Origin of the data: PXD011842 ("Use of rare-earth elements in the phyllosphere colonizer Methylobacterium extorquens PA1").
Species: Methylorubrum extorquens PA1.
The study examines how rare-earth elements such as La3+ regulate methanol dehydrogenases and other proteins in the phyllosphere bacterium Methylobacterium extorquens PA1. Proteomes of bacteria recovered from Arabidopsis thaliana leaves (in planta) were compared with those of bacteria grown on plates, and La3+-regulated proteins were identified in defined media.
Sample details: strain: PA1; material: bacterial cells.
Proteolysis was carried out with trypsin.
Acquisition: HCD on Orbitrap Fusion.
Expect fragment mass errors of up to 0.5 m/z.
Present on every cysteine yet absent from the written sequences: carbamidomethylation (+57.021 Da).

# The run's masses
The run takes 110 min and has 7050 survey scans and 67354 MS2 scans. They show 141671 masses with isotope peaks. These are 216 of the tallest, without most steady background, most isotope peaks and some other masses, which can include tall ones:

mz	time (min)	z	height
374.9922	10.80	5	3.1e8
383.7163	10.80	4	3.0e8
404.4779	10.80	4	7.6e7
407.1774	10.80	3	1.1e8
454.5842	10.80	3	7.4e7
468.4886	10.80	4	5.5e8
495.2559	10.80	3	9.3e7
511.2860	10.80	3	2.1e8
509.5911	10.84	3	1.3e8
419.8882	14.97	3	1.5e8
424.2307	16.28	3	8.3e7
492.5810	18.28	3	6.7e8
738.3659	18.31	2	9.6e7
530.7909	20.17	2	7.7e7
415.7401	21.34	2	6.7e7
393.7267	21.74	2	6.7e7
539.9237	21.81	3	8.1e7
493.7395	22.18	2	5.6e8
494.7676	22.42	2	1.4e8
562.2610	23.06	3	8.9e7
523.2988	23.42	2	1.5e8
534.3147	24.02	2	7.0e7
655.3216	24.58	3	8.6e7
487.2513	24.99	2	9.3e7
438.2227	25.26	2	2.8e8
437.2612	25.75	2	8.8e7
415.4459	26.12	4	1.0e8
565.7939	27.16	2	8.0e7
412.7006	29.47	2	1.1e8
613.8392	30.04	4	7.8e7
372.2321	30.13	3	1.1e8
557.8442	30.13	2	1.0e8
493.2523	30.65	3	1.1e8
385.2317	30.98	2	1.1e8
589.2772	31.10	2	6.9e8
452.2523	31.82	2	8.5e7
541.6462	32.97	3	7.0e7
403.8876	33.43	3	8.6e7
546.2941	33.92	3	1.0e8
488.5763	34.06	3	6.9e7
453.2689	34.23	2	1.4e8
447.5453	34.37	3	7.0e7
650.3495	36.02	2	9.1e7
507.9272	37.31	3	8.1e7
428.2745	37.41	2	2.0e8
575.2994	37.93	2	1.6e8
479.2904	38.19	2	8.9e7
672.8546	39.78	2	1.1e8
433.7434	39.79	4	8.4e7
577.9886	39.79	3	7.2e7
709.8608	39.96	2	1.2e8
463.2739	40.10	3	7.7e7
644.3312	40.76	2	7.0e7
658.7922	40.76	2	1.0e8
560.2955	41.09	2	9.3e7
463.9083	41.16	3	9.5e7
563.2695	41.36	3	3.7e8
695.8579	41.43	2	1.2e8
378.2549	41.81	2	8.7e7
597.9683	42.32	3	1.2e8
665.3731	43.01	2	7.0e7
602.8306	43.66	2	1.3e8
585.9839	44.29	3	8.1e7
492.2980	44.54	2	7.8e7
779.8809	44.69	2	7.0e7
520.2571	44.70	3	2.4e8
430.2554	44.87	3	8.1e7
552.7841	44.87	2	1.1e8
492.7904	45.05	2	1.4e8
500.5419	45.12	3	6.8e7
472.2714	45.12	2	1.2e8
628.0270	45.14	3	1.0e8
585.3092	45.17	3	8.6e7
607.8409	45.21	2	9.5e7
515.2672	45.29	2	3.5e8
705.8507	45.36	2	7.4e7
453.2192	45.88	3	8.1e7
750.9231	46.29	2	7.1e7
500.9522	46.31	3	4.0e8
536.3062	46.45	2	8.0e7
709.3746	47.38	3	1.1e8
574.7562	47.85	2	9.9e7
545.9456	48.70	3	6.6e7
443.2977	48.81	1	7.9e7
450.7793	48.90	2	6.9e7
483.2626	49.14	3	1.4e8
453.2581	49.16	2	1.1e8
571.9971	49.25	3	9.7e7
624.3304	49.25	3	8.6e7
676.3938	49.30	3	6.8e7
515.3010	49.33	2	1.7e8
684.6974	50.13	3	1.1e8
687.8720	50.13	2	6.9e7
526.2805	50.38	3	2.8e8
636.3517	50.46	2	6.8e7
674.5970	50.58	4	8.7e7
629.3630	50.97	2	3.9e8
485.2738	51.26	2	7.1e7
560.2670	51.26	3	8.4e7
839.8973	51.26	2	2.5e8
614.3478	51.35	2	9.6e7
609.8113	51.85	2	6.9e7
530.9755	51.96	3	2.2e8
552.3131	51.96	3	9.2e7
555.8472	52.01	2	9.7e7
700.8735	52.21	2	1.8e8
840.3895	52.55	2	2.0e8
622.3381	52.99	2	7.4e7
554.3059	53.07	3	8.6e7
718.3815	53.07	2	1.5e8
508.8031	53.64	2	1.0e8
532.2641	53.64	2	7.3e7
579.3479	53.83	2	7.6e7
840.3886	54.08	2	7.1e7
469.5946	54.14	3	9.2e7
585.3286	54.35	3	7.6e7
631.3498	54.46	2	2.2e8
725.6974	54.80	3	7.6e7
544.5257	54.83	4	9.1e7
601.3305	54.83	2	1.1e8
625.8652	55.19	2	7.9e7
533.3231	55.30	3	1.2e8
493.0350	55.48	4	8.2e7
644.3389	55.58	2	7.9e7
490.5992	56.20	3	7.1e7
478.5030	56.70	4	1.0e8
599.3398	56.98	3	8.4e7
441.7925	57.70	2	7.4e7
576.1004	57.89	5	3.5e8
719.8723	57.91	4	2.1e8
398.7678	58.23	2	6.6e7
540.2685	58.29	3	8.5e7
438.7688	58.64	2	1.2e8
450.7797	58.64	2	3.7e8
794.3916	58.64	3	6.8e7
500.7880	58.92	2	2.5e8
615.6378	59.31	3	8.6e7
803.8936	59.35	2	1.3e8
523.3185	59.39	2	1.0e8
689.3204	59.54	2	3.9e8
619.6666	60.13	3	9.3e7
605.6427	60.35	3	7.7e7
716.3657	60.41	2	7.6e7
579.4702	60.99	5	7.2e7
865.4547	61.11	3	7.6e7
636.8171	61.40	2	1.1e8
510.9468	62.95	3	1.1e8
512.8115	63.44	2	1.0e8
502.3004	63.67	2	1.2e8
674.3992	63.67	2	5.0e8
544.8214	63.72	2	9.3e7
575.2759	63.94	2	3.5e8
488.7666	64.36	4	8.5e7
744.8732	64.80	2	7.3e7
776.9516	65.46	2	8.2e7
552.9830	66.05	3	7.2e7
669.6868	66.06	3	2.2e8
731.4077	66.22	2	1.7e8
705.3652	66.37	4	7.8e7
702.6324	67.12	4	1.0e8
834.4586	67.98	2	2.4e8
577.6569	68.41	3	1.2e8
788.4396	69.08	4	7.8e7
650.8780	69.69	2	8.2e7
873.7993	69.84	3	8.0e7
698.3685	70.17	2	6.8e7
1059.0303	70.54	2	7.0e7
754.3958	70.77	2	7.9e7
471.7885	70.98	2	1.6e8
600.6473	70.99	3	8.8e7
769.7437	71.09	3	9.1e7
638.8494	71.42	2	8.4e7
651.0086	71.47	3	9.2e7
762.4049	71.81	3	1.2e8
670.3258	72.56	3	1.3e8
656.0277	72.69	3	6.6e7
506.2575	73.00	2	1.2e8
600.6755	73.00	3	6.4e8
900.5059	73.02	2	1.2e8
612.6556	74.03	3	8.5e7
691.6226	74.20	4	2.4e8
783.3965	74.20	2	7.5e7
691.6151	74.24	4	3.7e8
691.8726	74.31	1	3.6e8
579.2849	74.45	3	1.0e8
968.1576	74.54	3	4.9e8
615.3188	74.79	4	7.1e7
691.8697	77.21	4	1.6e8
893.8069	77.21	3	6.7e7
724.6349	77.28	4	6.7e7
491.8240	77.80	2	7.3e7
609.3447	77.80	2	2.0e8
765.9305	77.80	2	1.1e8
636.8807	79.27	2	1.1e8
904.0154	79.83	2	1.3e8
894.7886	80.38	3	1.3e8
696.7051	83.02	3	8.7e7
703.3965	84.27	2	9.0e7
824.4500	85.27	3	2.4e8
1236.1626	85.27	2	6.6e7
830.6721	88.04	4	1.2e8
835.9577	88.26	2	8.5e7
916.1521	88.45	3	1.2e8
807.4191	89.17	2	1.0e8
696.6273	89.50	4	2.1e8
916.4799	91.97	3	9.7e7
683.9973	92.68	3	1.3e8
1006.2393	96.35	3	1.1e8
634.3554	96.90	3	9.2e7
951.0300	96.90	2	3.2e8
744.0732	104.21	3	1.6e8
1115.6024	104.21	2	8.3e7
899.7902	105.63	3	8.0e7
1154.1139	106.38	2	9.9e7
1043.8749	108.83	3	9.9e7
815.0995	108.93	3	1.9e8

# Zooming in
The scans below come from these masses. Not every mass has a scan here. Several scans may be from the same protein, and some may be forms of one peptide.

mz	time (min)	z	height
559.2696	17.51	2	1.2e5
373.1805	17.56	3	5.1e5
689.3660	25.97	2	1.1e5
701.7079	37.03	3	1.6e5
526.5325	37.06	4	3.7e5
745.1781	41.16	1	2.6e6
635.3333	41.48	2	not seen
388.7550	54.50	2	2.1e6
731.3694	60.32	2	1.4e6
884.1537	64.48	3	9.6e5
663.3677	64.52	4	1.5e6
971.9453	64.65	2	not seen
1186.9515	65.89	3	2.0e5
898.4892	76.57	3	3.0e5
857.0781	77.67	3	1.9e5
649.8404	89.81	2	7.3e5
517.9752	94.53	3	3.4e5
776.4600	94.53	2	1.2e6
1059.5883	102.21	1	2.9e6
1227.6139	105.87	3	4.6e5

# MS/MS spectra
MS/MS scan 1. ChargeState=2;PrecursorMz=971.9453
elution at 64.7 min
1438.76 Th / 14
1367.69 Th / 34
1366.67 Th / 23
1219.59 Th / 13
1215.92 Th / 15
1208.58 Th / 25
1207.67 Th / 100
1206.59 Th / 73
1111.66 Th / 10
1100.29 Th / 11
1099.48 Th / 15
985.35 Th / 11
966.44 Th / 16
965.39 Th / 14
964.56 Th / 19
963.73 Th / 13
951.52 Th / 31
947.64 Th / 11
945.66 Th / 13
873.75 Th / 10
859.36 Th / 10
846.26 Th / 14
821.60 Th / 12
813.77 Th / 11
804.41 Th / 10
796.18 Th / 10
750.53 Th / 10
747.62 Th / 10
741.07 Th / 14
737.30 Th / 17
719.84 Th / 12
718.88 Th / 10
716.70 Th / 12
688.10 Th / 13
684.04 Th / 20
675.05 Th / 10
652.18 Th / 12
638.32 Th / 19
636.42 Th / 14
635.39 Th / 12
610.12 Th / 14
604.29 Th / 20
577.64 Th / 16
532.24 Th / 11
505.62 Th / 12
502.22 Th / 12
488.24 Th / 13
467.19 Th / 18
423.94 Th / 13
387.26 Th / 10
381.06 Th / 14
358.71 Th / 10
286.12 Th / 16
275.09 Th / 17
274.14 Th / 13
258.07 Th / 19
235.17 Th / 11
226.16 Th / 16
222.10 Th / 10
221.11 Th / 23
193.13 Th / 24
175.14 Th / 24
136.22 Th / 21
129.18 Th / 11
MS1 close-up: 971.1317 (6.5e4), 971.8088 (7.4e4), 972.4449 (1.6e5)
Plausible peptides:
1. GYVGEACPECANFTLVR (confident)
Protein: Vitamin B12-dependent ribonucleotide reductase (Mchl_1231, B7KQ83, Methylorubrum extorquens)
Peaks accounted for:
136.22  imm(Y)
175.14  y1
193.13  a2
221.11  b2
274.14  y2
387.26  y3
488.24  b5-H2O or y4
635.39  y5
684.04  y11^2+
737.30  b7
1206.59  y10
1366.67  y11

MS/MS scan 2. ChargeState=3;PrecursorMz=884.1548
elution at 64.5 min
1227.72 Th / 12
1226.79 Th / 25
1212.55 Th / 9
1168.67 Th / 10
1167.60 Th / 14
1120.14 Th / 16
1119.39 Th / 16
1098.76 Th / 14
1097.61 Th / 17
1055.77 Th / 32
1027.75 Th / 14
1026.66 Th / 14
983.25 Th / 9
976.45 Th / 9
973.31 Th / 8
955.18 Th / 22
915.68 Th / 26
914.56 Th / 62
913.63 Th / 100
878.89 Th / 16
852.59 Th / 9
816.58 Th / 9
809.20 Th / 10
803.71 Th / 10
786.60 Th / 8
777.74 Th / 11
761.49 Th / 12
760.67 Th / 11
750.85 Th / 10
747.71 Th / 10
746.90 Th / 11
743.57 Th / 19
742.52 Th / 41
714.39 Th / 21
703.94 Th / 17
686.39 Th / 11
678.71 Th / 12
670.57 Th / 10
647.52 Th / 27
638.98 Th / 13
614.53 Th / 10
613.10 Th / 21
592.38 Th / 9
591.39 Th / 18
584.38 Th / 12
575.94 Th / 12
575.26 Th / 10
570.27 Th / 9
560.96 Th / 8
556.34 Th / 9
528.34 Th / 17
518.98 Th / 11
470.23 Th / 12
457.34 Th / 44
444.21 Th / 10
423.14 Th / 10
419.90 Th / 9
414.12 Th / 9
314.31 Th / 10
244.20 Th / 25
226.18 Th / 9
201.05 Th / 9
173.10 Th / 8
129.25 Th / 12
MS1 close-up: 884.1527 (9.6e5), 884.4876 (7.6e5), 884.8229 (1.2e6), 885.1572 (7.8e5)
Plausible peptides:
1. GATALKAEPQSLGSIEALPFAKPEPK (confident)
Protein: Vitamin B12-dependent ribonucleotide reductase (Mchl_1231, B7KQ83, Methylorubrum extorquens)
Peaks accounted for:
129.25  b2 or y1-H2O
226.18  y2-H2O
244.20  y2
414.12  b5
457.34  y8^2+
470.23  y4
584.38  b12^2+
613.10  b13^2+
647.52  b14-H2O^2+
670.57  y12^2+
703.94  y20^3+ or b15-H2O^2+
714.39  y13^2+ or a8
742.52  b8 or y14^2+
777.74  b16^2+
816.58  y7
913.63  y8
914.56  y8 13C
955.18  y18^2+
1026.66  y9
1097.61  y10
1098.76  y10 13C
1119.39  y21^2+
1167.60  b12
1168.67  b12 13C
1226.79  y11
1227.72  y11 13C

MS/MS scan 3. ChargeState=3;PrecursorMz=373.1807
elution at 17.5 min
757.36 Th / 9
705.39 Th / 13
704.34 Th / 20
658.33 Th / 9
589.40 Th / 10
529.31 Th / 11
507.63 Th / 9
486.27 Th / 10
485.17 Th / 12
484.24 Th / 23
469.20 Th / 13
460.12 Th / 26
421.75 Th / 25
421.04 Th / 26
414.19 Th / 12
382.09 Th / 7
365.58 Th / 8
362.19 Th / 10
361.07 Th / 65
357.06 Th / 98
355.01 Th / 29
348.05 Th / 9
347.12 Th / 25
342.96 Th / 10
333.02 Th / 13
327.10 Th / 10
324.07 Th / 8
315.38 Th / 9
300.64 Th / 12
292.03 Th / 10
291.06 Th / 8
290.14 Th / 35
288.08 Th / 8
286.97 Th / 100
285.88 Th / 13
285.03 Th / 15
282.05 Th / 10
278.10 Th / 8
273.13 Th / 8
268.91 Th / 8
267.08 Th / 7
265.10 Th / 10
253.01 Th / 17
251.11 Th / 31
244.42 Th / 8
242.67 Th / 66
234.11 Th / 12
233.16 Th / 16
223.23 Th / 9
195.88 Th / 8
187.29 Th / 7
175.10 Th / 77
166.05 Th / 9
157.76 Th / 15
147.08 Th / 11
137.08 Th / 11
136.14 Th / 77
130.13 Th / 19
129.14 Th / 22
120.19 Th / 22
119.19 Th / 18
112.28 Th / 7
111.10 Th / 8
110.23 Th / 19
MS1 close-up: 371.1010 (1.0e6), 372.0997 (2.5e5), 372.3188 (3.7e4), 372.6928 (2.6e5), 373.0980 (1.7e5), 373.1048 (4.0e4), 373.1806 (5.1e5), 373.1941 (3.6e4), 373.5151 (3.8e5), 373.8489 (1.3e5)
Plausible peptides:
1. YLHDEVADR (confident)
Protein: GntR family transcriptional regulator (KEC54_26610, A0AAX3WPL5, Methylorubrum extorquens)
Peaks accounted for:
136.14  imm(Y)
175.10  y1
265.10  b4^2+
273.13  y2-NH3
290.14  y2
361.07  y3
362.19  y3 13C
414.19  b3
529.31  b4
658.33  b5
704.34  y6
757.36  b6

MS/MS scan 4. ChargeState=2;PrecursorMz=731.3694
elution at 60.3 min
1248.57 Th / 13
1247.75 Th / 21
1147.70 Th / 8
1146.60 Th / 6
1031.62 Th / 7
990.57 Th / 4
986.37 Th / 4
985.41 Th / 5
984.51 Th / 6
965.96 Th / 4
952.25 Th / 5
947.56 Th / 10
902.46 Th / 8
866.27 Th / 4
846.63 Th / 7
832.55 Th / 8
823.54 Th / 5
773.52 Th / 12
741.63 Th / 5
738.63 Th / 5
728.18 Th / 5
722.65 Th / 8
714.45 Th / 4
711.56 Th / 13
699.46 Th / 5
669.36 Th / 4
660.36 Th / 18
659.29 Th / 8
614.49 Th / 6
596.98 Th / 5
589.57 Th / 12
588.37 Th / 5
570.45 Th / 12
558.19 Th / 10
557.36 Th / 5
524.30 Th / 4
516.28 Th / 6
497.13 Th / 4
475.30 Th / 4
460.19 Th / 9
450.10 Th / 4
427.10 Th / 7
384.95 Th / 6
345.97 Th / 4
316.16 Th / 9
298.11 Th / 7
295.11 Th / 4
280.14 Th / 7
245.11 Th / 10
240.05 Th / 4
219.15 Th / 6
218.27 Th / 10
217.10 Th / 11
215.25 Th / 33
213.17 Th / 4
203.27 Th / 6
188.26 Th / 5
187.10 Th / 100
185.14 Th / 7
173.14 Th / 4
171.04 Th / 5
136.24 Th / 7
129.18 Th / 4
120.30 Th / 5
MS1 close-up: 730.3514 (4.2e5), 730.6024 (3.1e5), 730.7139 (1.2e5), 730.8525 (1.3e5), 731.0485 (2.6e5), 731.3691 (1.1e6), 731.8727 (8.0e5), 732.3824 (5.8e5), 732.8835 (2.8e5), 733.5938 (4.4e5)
Plausible peptides:
1. TITDEELAEIEAK (confident)
Protein: GntR family transcriptional regulator (KEC54_26610, A0AAX3WPL5, Methylorubrum extorquens)
Peaks accounted for:
129.18  y1-H2O
187.10  a2
215.25  b2
316.16  b3
460.19  y4
589.57  y5
660.36  y6
773.52  y7
902.46  y8
984.51  b9-H2O
1031.62  y9
1146.60  y10
1247.75  y11
1248.57  y11 13C

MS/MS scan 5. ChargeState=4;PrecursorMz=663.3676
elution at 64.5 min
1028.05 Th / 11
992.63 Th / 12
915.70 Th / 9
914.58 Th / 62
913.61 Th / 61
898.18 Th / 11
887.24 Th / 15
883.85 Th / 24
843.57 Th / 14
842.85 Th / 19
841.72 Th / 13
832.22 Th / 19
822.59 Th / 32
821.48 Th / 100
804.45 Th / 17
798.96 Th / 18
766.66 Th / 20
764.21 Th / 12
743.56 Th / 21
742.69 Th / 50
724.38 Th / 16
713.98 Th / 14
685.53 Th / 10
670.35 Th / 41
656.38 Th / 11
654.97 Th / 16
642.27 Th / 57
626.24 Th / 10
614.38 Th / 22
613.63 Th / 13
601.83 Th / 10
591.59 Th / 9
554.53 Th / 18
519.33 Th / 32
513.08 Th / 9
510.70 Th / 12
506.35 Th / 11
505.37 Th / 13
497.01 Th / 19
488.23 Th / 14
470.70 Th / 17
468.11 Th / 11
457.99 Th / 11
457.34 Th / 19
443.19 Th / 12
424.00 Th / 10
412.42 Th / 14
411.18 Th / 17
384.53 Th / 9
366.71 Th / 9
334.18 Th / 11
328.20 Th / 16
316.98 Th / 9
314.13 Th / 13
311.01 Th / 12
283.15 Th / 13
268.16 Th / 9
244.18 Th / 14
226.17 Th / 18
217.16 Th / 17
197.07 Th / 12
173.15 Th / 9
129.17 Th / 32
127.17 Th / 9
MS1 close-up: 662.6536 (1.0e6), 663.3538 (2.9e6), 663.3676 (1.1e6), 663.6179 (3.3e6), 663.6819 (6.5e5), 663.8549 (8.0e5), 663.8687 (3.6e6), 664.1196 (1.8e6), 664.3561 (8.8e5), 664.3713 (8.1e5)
Plausible peptides:
1. GATALKAEPQSLGSIEALPFAKPEPK (fairly confident)
Protein: Vitamin B12-dependent ribonucleotide reductase (Mchl_1231, B7KQ83, Methylorubrum extorquens)
Peaks accounted for:
129.17  b2
244.18  y2
656.38  b14^2+
713.98  y13^2+
742.69  y14^2+ or b8
798.96  y15^2+
821.48  b9-H2O
822.59  b9-H2O 13C
842.85  y16^2+
913.61  y8

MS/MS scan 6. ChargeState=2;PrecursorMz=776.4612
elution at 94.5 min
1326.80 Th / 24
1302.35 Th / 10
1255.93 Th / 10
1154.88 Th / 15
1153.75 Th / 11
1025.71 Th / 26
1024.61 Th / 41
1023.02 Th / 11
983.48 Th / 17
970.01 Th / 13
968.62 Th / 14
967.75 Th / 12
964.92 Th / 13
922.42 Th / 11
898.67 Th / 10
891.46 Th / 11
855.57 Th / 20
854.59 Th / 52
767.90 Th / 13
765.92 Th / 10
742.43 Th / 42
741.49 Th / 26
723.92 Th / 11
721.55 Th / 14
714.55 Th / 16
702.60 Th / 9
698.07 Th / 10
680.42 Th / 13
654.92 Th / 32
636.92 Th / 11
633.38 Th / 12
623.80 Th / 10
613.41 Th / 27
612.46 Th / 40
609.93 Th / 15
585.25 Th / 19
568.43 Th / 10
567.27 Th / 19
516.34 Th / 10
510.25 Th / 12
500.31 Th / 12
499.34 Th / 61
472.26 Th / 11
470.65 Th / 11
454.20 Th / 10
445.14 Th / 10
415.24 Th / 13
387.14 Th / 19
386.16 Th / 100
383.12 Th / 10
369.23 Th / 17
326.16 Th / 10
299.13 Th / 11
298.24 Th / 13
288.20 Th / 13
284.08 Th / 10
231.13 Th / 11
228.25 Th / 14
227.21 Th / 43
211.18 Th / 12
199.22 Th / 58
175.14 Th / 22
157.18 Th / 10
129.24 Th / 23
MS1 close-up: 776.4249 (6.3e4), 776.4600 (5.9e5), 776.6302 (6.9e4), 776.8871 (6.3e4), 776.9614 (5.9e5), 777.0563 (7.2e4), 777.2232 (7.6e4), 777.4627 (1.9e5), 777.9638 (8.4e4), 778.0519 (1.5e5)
Plausible peptides:
1. ILATEGLLELLPNR (confident)
Protein: GntR family transcriptional regulator (KEC54_26610, A0AAX3WPL5, Methylorubrum extorquens)
Peaks accounted for:
157.18  y1-H2O
175.14  y1
199.22  a2
227.21  b2
298.24  b3
369.23  y3-NH3
386.16  y3
387.14  y3 13C
499.34  y4
510.25  b5-H2O
567.27  b6-H2O
568.43  b6-H2O 13C
585.25  b6
612.46  y5
680.42  b7-H2O
741.49  y6
854.59  y7
855.57  y7 13C
967.75  y8
1024.61  y9
1025.71  y9 13C
1153.75  y10

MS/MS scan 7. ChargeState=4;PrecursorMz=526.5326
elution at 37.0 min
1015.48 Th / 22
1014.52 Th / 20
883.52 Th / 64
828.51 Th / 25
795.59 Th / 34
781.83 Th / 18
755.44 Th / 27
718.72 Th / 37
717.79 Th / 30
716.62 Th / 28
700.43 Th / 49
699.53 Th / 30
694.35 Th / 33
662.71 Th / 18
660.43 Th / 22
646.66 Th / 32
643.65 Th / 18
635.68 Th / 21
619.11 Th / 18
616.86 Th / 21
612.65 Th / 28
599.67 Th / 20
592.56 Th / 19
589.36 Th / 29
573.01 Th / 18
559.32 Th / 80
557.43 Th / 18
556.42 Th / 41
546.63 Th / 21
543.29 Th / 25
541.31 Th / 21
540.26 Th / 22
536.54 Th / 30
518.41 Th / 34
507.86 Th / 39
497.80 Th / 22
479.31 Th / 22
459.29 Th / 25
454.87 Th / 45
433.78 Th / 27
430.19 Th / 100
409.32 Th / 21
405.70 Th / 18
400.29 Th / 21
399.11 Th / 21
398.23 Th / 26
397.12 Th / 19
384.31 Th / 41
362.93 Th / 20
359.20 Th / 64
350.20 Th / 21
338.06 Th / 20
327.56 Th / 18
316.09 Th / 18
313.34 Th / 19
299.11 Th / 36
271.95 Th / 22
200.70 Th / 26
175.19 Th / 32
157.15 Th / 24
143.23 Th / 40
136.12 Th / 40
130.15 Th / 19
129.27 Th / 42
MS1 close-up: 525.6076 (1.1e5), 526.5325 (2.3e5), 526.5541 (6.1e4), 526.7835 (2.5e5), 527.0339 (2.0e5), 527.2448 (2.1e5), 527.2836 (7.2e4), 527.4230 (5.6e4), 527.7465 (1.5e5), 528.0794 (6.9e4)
Plausible peptides:
1. SKKPVIAAIYGEEGTEASPR (confident)
Protein: GntR family transcriptional regulator (KEC54_26610, A0AAX3WPL5, Methylorubrum extorquens)
Peaks accounted for:
136.12  imm(Y)
157.15  y1-H2O
175.19  y1
327.56  b6^2+
359.20  y3
362.93  b7^2+
398.23  b8^2+
430.19  y4
454.87  b9^2+
536.54  b10^2+
540.26  b5
559.32  y5
660.43  y6
694.35  b13^2+
795.59  b8
828.51  b16-H2O^2+ or y8-H2O
1014.52  y10-H2O
1015.48  y10-NH3

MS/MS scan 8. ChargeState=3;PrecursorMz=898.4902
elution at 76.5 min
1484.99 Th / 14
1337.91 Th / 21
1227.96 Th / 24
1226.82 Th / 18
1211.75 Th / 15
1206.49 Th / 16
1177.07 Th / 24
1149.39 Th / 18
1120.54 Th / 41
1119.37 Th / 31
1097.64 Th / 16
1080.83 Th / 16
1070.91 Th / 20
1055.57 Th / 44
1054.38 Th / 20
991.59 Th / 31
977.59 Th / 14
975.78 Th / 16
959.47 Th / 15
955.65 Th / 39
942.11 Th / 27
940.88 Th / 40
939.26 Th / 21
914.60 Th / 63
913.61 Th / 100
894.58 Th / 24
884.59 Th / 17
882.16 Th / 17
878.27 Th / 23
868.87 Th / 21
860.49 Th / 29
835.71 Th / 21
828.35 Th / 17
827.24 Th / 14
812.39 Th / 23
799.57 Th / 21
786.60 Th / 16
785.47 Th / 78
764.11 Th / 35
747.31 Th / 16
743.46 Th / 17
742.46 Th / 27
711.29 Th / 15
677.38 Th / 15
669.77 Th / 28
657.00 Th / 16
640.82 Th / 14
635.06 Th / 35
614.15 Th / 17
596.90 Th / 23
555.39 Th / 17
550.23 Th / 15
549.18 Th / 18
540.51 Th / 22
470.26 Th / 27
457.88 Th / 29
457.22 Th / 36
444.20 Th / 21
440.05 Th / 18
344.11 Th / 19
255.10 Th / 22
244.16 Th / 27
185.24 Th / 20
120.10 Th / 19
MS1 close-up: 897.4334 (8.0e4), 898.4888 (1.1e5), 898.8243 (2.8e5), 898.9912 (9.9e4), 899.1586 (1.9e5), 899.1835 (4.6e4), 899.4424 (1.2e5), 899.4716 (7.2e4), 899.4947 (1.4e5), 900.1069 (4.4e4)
Against scan 2, this peptide measures about 43.01 Da heavier. The peaks in common include that scan's y2, y4, y8, y10, y11 and y21^2+. Moved by the same mass: that scan's b5 to 457.22.
Plausible peptides:
1. [Carbamyl]-GATALKAEPQSLGSIEALPFAKPEPK (tentative)
Protein: Vitamin B12-dependent ribonucleotide reductase (Mchl_1231, B7KQ83, Methylorubrum extorquens), if the peptide is right
Peaks accounted for:
120.10  imm(F)
244.16  y2
255.10  b3-H2O
344.11  b4
457.22  b5
470.26  y4
614.15  y11^2+
742.46  y14^2+
785.47  b8
786.60  b8 13C
882.16  b18-H2O^2+
913.61  y8
914.60  y8 13C
1097.64  y10
1119.37  y21^2+
1226.82  y11

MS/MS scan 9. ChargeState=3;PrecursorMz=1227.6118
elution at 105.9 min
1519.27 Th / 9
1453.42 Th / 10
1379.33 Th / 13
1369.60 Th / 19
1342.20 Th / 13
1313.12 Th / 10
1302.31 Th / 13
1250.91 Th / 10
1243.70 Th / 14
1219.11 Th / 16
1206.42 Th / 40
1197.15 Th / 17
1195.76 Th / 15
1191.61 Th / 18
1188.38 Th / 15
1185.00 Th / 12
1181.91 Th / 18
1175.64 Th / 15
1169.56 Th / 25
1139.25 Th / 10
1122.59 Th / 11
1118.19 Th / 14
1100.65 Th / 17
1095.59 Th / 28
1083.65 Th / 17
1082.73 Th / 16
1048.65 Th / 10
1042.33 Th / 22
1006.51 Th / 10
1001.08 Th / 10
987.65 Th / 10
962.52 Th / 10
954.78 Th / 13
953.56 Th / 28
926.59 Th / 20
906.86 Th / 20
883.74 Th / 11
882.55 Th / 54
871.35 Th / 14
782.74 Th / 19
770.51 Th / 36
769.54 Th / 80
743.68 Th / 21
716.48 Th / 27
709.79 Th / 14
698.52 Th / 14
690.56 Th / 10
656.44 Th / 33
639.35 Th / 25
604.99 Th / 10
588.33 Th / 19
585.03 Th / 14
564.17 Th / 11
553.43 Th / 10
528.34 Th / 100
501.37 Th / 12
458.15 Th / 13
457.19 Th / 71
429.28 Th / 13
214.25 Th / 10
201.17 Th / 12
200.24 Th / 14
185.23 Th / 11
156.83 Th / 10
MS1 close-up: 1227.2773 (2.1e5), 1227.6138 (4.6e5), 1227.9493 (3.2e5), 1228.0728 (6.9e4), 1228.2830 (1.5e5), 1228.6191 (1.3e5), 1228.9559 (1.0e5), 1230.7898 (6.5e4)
Plausible peptides:
1. DGSKLSQPLNSALIADDEEDADEALEAIIQAPAAAK at M+1 (fairly confident)
Protein: Vitamin B12-dependent ribonucleotide reductase (Mchl_1231, B7KQ83, Methylorubrum extorquens)
Peaks accounted for:
200.24  y2-H2O
457.19  y5
458.15  y5 13C
501.37  b5
528.34  y6
588.33  b6
639.35  y7-NH3
656.44  y7
698.52  y14^2+ or b7-H2O
716.48  b7
769.54  y8
770.51  y8 13C
882.55  y9
883.74  y9 13C
926.59  b9
953.56  y10
1082.73  y11
1185.00  y23^2+
1195.76  y12

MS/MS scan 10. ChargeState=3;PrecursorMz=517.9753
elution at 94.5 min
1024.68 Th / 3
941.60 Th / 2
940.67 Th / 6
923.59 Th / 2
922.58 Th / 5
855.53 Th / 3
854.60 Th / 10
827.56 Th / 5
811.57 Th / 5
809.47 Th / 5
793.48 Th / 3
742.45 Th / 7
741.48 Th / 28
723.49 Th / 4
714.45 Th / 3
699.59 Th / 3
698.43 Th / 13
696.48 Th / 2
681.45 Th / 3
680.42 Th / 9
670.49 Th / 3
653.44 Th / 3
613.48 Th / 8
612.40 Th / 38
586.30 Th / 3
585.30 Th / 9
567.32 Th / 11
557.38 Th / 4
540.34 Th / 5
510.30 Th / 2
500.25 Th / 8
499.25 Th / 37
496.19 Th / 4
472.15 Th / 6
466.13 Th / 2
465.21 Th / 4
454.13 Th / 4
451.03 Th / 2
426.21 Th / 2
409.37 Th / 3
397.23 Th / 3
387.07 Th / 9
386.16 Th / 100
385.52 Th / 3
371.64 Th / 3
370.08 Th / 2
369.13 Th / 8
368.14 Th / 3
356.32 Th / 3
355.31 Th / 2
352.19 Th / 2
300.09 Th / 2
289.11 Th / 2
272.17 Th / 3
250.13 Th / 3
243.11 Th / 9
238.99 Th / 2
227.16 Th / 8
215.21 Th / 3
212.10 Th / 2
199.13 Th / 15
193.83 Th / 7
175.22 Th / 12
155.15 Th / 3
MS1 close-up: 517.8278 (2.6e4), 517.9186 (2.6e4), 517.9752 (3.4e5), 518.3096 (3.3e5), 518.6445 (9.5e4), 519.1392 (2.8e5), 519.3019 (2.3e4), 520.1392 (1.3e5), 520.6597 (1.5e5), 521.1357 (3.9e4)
The same neutral mass as scan 6, in a different charge state and at about the same time. Shared peaks include scan 6's b6, y1, y3, y4, y5, y6, y7 and y9.
Plausible peptides:
1. ILATEGLLELLPNR (confident)
Protein: GntR family transcriptional regulator (KEC54_26610, A0AAX3WPL5, Methylorubrum extorquens)
Peaks accounted for:
175.22  y1
199.13  a2
227.16  b2
272.17  y2-NH3
289.11  y2
369.13  y3-NH3
370.08  y3-NH3 13C
386.16  y3
387.07  y3 13C
499.25  y4
500.25  y4 13C
510.30  b5-H2O
567.32  b6-H2O
585.30  b6
586.30  b6 13C
612.40  y5
613.48  y5 13C
680.42  b7-H2O or b13-H2O^2+
698.43  b7
699.59  b7 13C
723.49  y6-H2O
741.48  y6
742.45  y6 13C
811.57  b8
854.60  y7
855.53  y7 13C
940.67  b9
941.60  b9 13C
1024.68  y9

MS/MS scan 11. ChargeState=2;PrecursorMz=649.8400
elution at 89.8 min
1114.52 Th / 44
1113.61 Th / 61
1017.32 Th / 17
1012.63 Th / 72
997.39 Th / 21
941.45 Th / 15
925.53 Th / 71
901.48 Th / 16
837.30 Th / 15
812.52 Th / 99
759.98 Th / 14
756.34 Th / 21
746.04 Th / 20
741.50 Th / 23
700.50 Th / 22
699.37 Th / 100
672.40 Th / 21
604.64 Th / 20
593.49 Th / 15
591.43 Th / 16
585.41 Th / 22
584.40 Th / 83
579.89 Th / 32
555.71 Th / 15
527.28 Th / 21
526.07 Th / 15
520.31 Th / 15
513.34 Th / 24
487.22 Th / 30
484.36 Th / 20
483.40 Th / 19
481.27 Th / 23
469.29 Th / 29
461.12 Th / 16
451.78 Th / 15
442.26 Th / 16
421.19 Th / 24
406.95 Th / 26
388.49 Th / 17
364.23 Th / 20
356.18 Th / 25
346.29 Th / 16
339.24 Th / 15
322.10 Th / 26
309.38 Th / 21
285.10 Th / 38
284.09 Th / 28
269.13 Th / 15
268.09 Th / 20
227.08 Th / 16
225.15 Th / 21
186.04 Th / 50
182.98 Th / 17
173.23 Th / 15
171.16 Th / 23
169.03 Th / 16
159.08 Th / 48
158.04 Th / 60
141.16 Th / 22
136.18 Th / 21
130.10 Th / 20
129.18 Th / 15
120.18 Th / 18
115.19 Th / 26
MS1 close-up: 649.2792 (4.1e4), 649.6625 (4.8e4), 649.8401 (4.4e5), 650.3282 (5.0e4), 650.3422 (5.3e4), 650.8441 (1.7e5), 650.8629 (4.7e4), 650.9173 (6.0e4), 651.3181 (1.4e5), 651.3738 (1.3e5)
Plausible peptides:
1. NATSLLDYVFR (confident)
Protein: Vitamin B12-dependent ribonucleotide reductase (Mchl_1231, B7KQ83, Methylorubrum extorquens)
Peaks accounted for:
120.18  imm(F)
136.18  imm(Y)
158.04  a2
169.03  b2-NH3
186.04  b2
322.10  y2
346.29  a4
356.18  b4-H2O
406.95  y6^2+
421.19  y3
469.29  b5-H2O
487.22  b5
584.40  y4
585.41  y4 13C
699.37  y5
700.50  y5 13C
812.52  y6
925.53  y7
1012.63  y8
1113.61  y9
1114.52  y9 13C

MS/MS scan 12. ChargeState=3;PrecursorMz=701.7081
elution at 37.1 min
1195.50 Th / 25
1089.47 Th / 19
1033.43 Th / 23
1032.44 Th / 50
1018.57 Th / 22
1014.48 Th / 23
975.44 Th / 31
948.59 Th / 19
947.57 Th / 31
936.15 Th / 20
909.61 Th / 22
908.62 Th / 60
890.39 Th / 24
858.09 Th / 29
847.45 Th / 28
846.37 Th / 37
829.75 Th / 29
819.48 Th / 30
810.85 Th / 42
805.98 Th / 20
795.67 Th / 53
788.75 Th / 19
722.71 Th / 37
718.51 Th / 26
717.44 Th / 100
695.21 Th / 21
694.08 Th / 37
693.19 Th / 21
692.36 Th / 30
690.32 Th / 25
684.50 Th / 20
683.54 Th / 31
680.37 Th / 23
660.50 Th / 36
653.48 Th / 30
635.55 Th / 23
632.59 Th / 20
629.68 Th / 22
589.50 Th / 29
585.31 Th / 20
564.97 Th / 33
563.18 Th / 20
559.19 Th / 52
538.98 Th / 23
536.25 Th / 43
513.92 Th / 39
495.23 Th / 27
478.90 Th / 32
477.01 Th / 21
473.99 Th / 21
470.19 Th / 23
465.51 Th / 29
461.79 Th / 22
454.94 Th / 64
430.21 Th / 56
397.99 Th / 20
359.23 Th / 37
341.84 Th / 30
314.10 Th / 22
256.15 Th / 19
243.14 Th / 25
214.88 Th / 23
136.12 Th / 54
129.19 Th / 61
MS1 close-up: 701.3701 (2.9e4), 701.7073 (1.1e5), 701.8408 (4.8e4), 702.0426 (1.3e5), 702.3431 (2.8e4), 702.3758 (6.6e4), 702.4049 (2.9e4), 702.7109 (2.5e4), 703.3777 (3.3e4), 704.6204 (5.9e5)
Same neutral mass as scan 7, at another charge and at about the same time. Recurring here: that scan's b8, b9^2+, b10^2+, b13^2+, y3, y4, y5 and y6.
Plausible peptides:
1. SKKPVIAAIYGEEGTEASPR (confident)
Protein: GntR family transcriptional regulator (KEC54_26610, A0AAX3WPL5, Methylorubrum extorquens)
Peaks accounted for:
136.12  imm(Y)
359.23  y3
430.21  y4
454.94  b9^2+
536.25  b10^2+
559.19  y5
564.97  b11^2+
589.50  y11-H2O^2+
629.68  b12^2+
635.55  b6-H2O
653.48  b6
660.50  y6
690.32  y13^2+
694.08  b13^2+
717.44  y7
718.51  y7 13C
722.71  b14^2+
795.67  b8
846.37  y8
908.62  b9
909.61  b9 13C
975.44  y9
1014.48  y10-H2O
1032.44  y10
1033.43  y10 13C
1195.50  y11

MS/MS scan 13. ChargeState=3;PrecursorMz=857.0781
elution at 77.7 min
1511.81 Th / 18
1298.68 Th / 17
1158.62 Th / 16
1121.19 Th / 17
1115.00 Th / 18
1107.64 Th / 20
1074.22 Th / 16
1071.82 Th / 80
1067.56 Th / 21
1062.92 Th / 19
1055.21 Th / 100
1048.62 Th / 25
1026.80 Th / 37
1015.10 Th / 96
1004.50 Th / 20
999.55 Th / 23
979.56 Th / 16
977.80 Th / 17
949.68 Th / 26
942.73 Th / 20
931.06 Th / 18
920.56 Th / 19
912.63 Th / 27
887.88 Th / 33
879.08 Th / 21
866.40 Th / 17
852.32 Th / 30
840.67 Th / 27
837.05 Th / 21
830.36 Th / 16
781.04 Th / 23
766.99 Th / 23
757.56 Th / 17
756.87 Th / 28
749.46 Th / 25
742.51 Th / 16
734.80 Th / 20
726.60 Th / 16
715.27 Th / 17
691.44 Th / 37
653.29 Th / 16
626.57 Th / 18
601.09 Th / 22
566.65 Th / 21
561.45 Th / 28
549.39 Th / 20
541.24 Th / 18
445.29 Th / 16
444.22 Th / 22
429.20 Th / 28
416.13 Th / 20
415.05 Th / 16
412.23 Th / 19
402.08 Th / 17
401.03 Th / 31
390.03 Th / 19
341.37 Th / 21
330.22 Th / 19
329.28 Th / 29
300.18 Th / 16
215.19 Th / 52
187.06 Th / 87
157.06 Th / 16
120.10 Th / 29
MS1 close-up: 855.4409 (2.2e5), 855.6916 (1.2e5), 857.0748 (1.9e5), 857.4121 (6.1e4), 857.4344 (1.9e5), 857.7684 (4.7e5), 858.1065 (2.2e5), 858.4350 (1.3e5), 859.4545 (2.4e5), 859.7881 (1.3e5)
Plausible peptides:
1. TINMPNDATVEDCKAAYLLSWR at M+1 (tentative)
Protein: Vitamin B12-dependent ribonucleotide reductase (Mchl_1231, B7KQ83, Methylorubrum extorquens), if the peptide is right
Peaks accounted for:
187.06  a2
215.19  b2
329.28  b3
561.45  y4
653.29  b6-H2O
756.87  y12^2+
866.40  b16^2+
949.68  y16^2+
979.56  y8
1004.50  b18^2+
1055.21  y18^2+
1107.64  y9
1511.81  y12

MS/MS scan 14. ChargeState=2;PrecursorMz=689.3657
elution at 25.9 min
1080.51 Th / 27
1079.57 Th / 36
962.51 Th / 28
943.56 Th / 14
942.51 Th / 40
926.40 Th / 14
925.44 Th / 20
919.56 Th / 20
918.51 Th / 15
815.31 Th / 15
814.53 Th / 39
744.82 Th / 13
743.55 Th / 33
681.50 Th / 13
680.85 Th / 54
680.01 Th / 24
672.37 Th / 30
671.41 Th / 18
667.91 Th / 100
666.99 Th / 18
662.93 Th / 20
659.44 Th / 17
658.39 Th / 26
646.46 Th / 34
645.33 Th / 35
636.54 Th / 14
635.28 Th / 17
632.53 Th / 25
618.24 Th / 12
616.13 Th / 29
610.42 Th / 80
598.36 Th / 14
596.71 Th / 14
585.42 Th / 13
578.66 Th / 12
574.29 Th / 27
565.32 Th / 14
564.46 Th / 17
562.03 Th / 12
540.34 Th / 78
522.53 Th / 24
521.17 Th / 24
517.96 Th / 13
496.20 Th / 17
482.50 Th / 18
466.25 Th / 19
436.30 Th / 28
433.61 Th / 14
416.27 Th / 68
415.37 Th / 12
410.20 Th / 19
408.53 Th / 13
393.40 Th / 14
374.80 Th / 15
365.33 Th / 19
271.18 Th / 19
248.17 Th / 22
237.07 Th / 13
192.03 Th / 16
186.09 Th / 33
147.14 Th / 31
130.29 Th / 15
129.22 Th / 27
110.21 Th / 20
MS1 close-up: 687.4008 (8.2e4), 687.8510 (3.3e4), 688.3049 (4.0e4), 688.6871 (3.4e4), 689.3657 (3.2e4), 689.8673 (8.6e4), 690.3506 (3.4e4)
Plausible peptides: no confident match

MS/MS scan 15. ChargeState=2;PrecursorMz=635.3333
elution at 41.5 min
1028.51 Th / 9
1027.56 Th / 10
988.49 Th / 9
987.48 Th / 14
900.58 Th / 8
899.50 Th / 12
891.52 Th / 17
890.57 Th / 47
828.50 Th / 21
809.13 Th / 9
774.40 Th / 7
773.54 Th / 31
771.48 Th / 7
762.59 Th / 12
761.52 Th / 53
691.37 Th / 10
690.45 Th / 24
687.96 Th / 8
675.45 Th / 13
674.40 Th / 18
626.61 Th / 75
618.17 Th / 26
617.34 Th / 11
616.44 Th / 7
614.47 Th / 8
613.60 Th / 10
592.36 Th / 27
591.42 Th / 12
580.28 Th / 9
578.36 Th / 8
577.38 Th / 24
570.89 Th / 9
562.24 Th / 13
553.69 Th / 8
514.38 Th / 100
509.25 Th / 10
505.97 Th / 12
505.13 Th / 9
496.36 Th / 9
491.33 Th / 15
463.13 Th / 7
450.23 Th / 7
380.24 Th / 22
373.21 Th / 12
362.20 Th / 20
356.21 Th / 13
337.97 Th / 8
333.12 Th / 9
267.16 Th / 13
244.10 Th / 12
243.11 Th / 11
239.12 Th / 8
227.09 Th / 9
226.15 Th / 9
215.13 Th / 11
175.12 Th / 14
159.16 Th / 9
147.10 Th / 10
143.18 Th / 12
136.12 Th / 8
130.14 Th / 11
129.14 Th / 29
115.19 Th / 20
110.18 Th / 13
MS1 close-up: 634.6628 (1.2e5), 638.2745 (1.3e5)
Plausible peptides:
1. EIHEAIMLASR (confident)
Protein: GntR family transcriptional regulator (KEC54_26610, A0AAX3WPL5, Methylorubrum extorquens)
Peaks accounted for:
110.18  imm(H)
175.12  y1
215.13  a2
243.11  b2
333.12  y3
362.20  b3-H2O
380.24  b3
491.33  b4-H2O
509.25  b4
514.38  y9^2+
570.89  y10^2+
577.38  y5
578.36  y5 13C
580.28  b5
626.61  p-H2O^2+
690.45  y6
691.37  y6 13C
761.52  y7
762.59  y7 13C
890.57  y8
891.52  y8 13C
1027.56  y9

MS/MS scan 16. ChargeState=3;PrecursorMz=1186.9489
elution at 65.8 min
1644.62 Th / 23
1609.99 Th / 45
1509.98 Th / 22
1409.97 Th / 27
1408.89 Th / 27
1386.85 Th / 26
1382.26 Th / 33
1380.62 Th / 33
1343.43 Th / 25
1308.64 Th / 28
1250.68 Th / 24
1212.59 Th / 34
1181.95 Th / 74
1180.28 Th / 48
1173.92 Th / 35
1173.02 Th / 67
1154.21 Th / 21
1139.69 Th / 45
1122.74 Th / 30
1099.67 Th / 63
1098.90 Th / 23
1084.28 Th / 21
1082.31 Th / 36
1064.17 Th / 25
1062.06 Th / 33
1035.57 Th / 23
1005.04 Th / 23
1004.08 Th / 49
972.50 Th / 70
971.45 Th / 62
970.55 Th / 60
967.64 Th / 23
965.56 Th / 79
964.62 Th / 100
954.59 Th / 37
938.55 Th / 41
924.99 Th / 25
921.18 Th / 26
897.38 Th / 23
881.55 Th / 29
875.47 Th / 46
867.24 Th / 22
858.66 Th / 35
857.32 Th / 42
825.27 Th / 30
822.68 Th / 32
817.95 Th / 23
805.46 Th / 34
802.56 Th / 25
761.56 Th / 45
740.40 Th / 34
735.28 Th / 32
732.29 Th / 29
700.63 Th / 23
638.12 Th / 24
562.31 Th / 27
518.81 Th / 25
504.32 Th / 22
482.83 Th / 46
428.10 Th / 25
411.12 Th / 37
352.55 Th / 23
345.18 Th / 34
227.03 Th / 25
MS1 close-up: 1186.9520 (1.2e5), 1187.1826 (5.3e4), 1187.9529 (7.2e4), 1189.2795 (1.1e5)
Plausible peptides: not identified

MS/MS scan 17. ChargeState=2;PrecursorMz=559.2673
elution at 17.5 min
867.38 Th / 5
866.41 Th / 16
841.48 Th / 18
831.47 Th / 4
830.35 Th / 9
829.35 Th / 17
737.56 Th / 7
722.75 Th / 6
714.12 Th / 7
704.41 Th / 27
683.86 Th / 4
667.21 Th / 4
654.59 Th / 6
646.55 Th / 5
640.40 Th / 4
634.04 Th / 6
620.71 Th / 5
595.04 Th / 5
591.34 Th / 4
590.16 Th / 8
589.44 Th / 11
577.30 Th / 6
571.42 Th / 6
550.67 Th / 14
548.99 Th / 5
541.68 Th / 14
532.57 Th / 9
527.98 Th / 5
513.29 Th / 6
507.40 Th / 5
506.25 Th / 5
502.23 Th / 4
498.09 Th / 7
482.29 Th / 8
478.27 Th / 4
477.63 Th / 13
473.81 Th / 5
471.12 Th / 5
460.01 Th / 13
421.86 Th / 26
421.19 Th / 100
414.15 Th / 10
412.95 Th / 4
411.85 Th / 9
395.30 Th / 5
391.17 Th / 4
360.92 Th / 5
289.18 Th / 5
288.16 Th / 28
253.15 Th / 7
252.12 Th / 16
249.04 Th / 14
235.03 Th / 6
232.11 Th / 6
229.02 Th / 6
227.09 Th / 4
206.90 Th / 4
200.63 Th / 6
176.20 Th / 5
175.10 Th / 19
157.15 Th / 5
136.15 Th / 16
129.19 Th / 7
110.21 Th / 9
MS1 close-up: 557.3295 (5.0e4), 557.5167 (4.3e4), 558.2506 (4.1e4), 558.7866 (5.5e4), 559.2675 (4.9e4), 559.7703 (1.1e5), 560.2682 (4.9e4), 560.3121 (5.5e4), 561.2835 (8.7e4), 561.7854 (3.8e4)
Same neutral mass as scan 3, in a different charge state and at about the same time. Shared peaks include that scan's b3, y1 and y6.
Plausible peptides:
1. YLHDEVADR (confident)
Protein: GntR family transcriptional regulator (KEC54_26610, A0AAX3WPL5, Methylorubrum extorquens)
Peaks accounted for:
110.21  imm(H)
157.15  y1-H2O
175.10  y1
249.04  a2
414.15  b3
421.19  y7^2+
477.63  y8^2+
571.42  y5-H2O
589.44  y5
640.40  b5-H2O
704.41  y6
841.48  y7

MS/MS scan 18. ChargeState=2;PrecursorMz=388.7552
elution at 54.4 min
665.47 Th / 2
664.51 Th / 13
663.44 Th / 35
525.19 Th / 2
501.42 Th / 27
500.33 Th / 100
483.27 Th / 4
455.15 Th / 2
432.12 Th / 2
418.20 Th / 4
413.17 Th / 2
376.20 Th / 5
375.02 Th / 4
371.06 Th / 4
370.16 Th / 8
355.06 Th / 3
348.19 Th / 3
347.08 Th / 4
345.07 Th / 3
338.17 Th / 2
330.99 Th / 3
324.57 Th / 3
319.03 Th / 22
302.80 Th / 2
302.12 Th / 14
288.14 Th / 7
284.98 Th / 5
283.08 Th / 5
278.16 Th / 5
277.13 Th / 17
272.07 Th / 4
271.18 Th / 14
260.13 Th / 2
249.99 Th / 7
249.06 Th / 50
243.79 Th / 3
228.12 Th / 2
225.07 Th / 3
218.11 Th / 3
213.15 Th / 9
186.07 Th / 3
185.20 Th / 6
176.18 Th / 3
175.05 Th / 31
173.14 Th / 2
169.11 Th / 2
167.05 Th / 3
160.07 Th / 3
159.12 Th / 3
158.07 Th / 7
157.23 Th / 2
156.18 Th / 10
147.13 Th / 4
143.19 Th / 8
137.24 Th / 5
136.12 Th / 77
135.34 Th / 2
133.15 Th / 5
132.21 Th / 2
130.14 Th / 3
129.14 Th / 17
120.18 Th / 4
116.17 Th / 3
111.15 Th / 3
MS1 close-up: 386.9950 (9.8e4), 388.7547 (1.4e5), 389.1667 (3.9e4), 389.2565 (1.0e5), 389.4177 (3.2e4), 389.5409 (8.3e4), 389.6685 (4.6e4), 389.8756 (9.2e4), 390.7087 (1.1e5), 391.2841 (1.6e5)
Plausible peptides: none found

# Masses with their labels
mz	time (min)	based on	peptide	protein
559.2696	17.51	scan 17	YLHDEVADR	GntR family transcriptional regulator (A0AAX3WPL5)
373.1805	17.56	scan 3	YLHDEVADR	GntR family transcriptional regulator (A0AAX3WPL5)
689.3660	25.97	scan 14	unassigned	-
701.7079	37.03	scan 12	SKKPVIAAIYGEEGTEASPR	GntR family transcriptional regulator (A0AAX3WPL5)
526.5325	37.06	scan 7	SKKPVIAAIYGEEGTEASPR	GntR family transcriptional regulator (A0AAX3WPL5)
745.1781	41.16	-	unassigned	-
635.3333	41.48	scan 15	EIHEAIMLASR	GntR family transcriptional regulator (A0AAX3WPL5)
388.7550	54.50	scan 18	unassigned	-
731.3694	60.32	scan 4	TITDEELAEIEAK	GntR family transcriptional regulator (A0AAX3WPL5)
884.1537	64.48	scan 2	GATALKAEPQSLGSIEALPFAKPEPK	Vitamin B12-dependent ribonucleotide reductase (B7KQ83)
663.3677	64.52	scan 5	GATALKAEPQSLGSIEALPFAKPEPK	Vitamin B12-dependent ribonucleotide reductase (B7KQ83)
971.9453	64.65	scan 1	GYVGEACPECANFTLVR	Vitamin B12-dependent ribonucleotide reductase (B7KQ83)
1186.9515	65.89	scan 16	unassigned	-
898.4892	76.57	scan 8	[Carbamyl]-GATALKAEPQSLGSIEALPFAKPEPK (uncertain)	Vitamin B12-dependent ribonucleotide reductase (B7KQ83), if the peptide is right
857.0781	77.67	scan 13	TINMPNDATVEDCKAAYLLSWR at M+1 (only a guess)	Vitamin B12-dependent ribonucleotide reductase (B7KQ83), if the peptide is right
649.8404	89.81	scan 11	NATSLLDYVFR	Vitamin B12-dependent ribonucleotide reductase (B7KQ83)
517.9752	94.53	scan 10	ILATEGLLELLPNR	GntR family transcriptional regulator (A0AAX3WPL5)
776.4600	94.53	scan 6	ILATEGLLELLPNR	GntR family transcriptional regulator (A0AAX3WPL5)
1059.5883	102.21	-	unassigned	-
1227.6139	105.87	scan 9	DGSKLSQPLNSALIADDEEDADEALEAIIQAPAAAK at M+1	Vitamin B12-dependent ribonucleotide reductase (B7KQ83)

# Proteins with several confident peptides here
- Scans 1, 2, 5, 9 and 11: 4 peptides of Vitamin B12-dependent ribonucleotide reductase (Mchl_1231, B7KQ83, Methylorubrum extorquens). These scans cover residues 915-950, 1066-1076, 1169-1194 and 1210-1226 of its 1243 residues. Scans 8 and 13 may belong here too.
- Scans 3, 4, 6, 7, 10, 12, 15 and 17: 5 peptides of GntR family transcriptional regulator (KEC54_26610, A0AAX3WPL5, Methylorubrum extorquens). These scans cover residues 14-22, 60-73, 106-118, 140-150 and 211-230 of its 230 residues.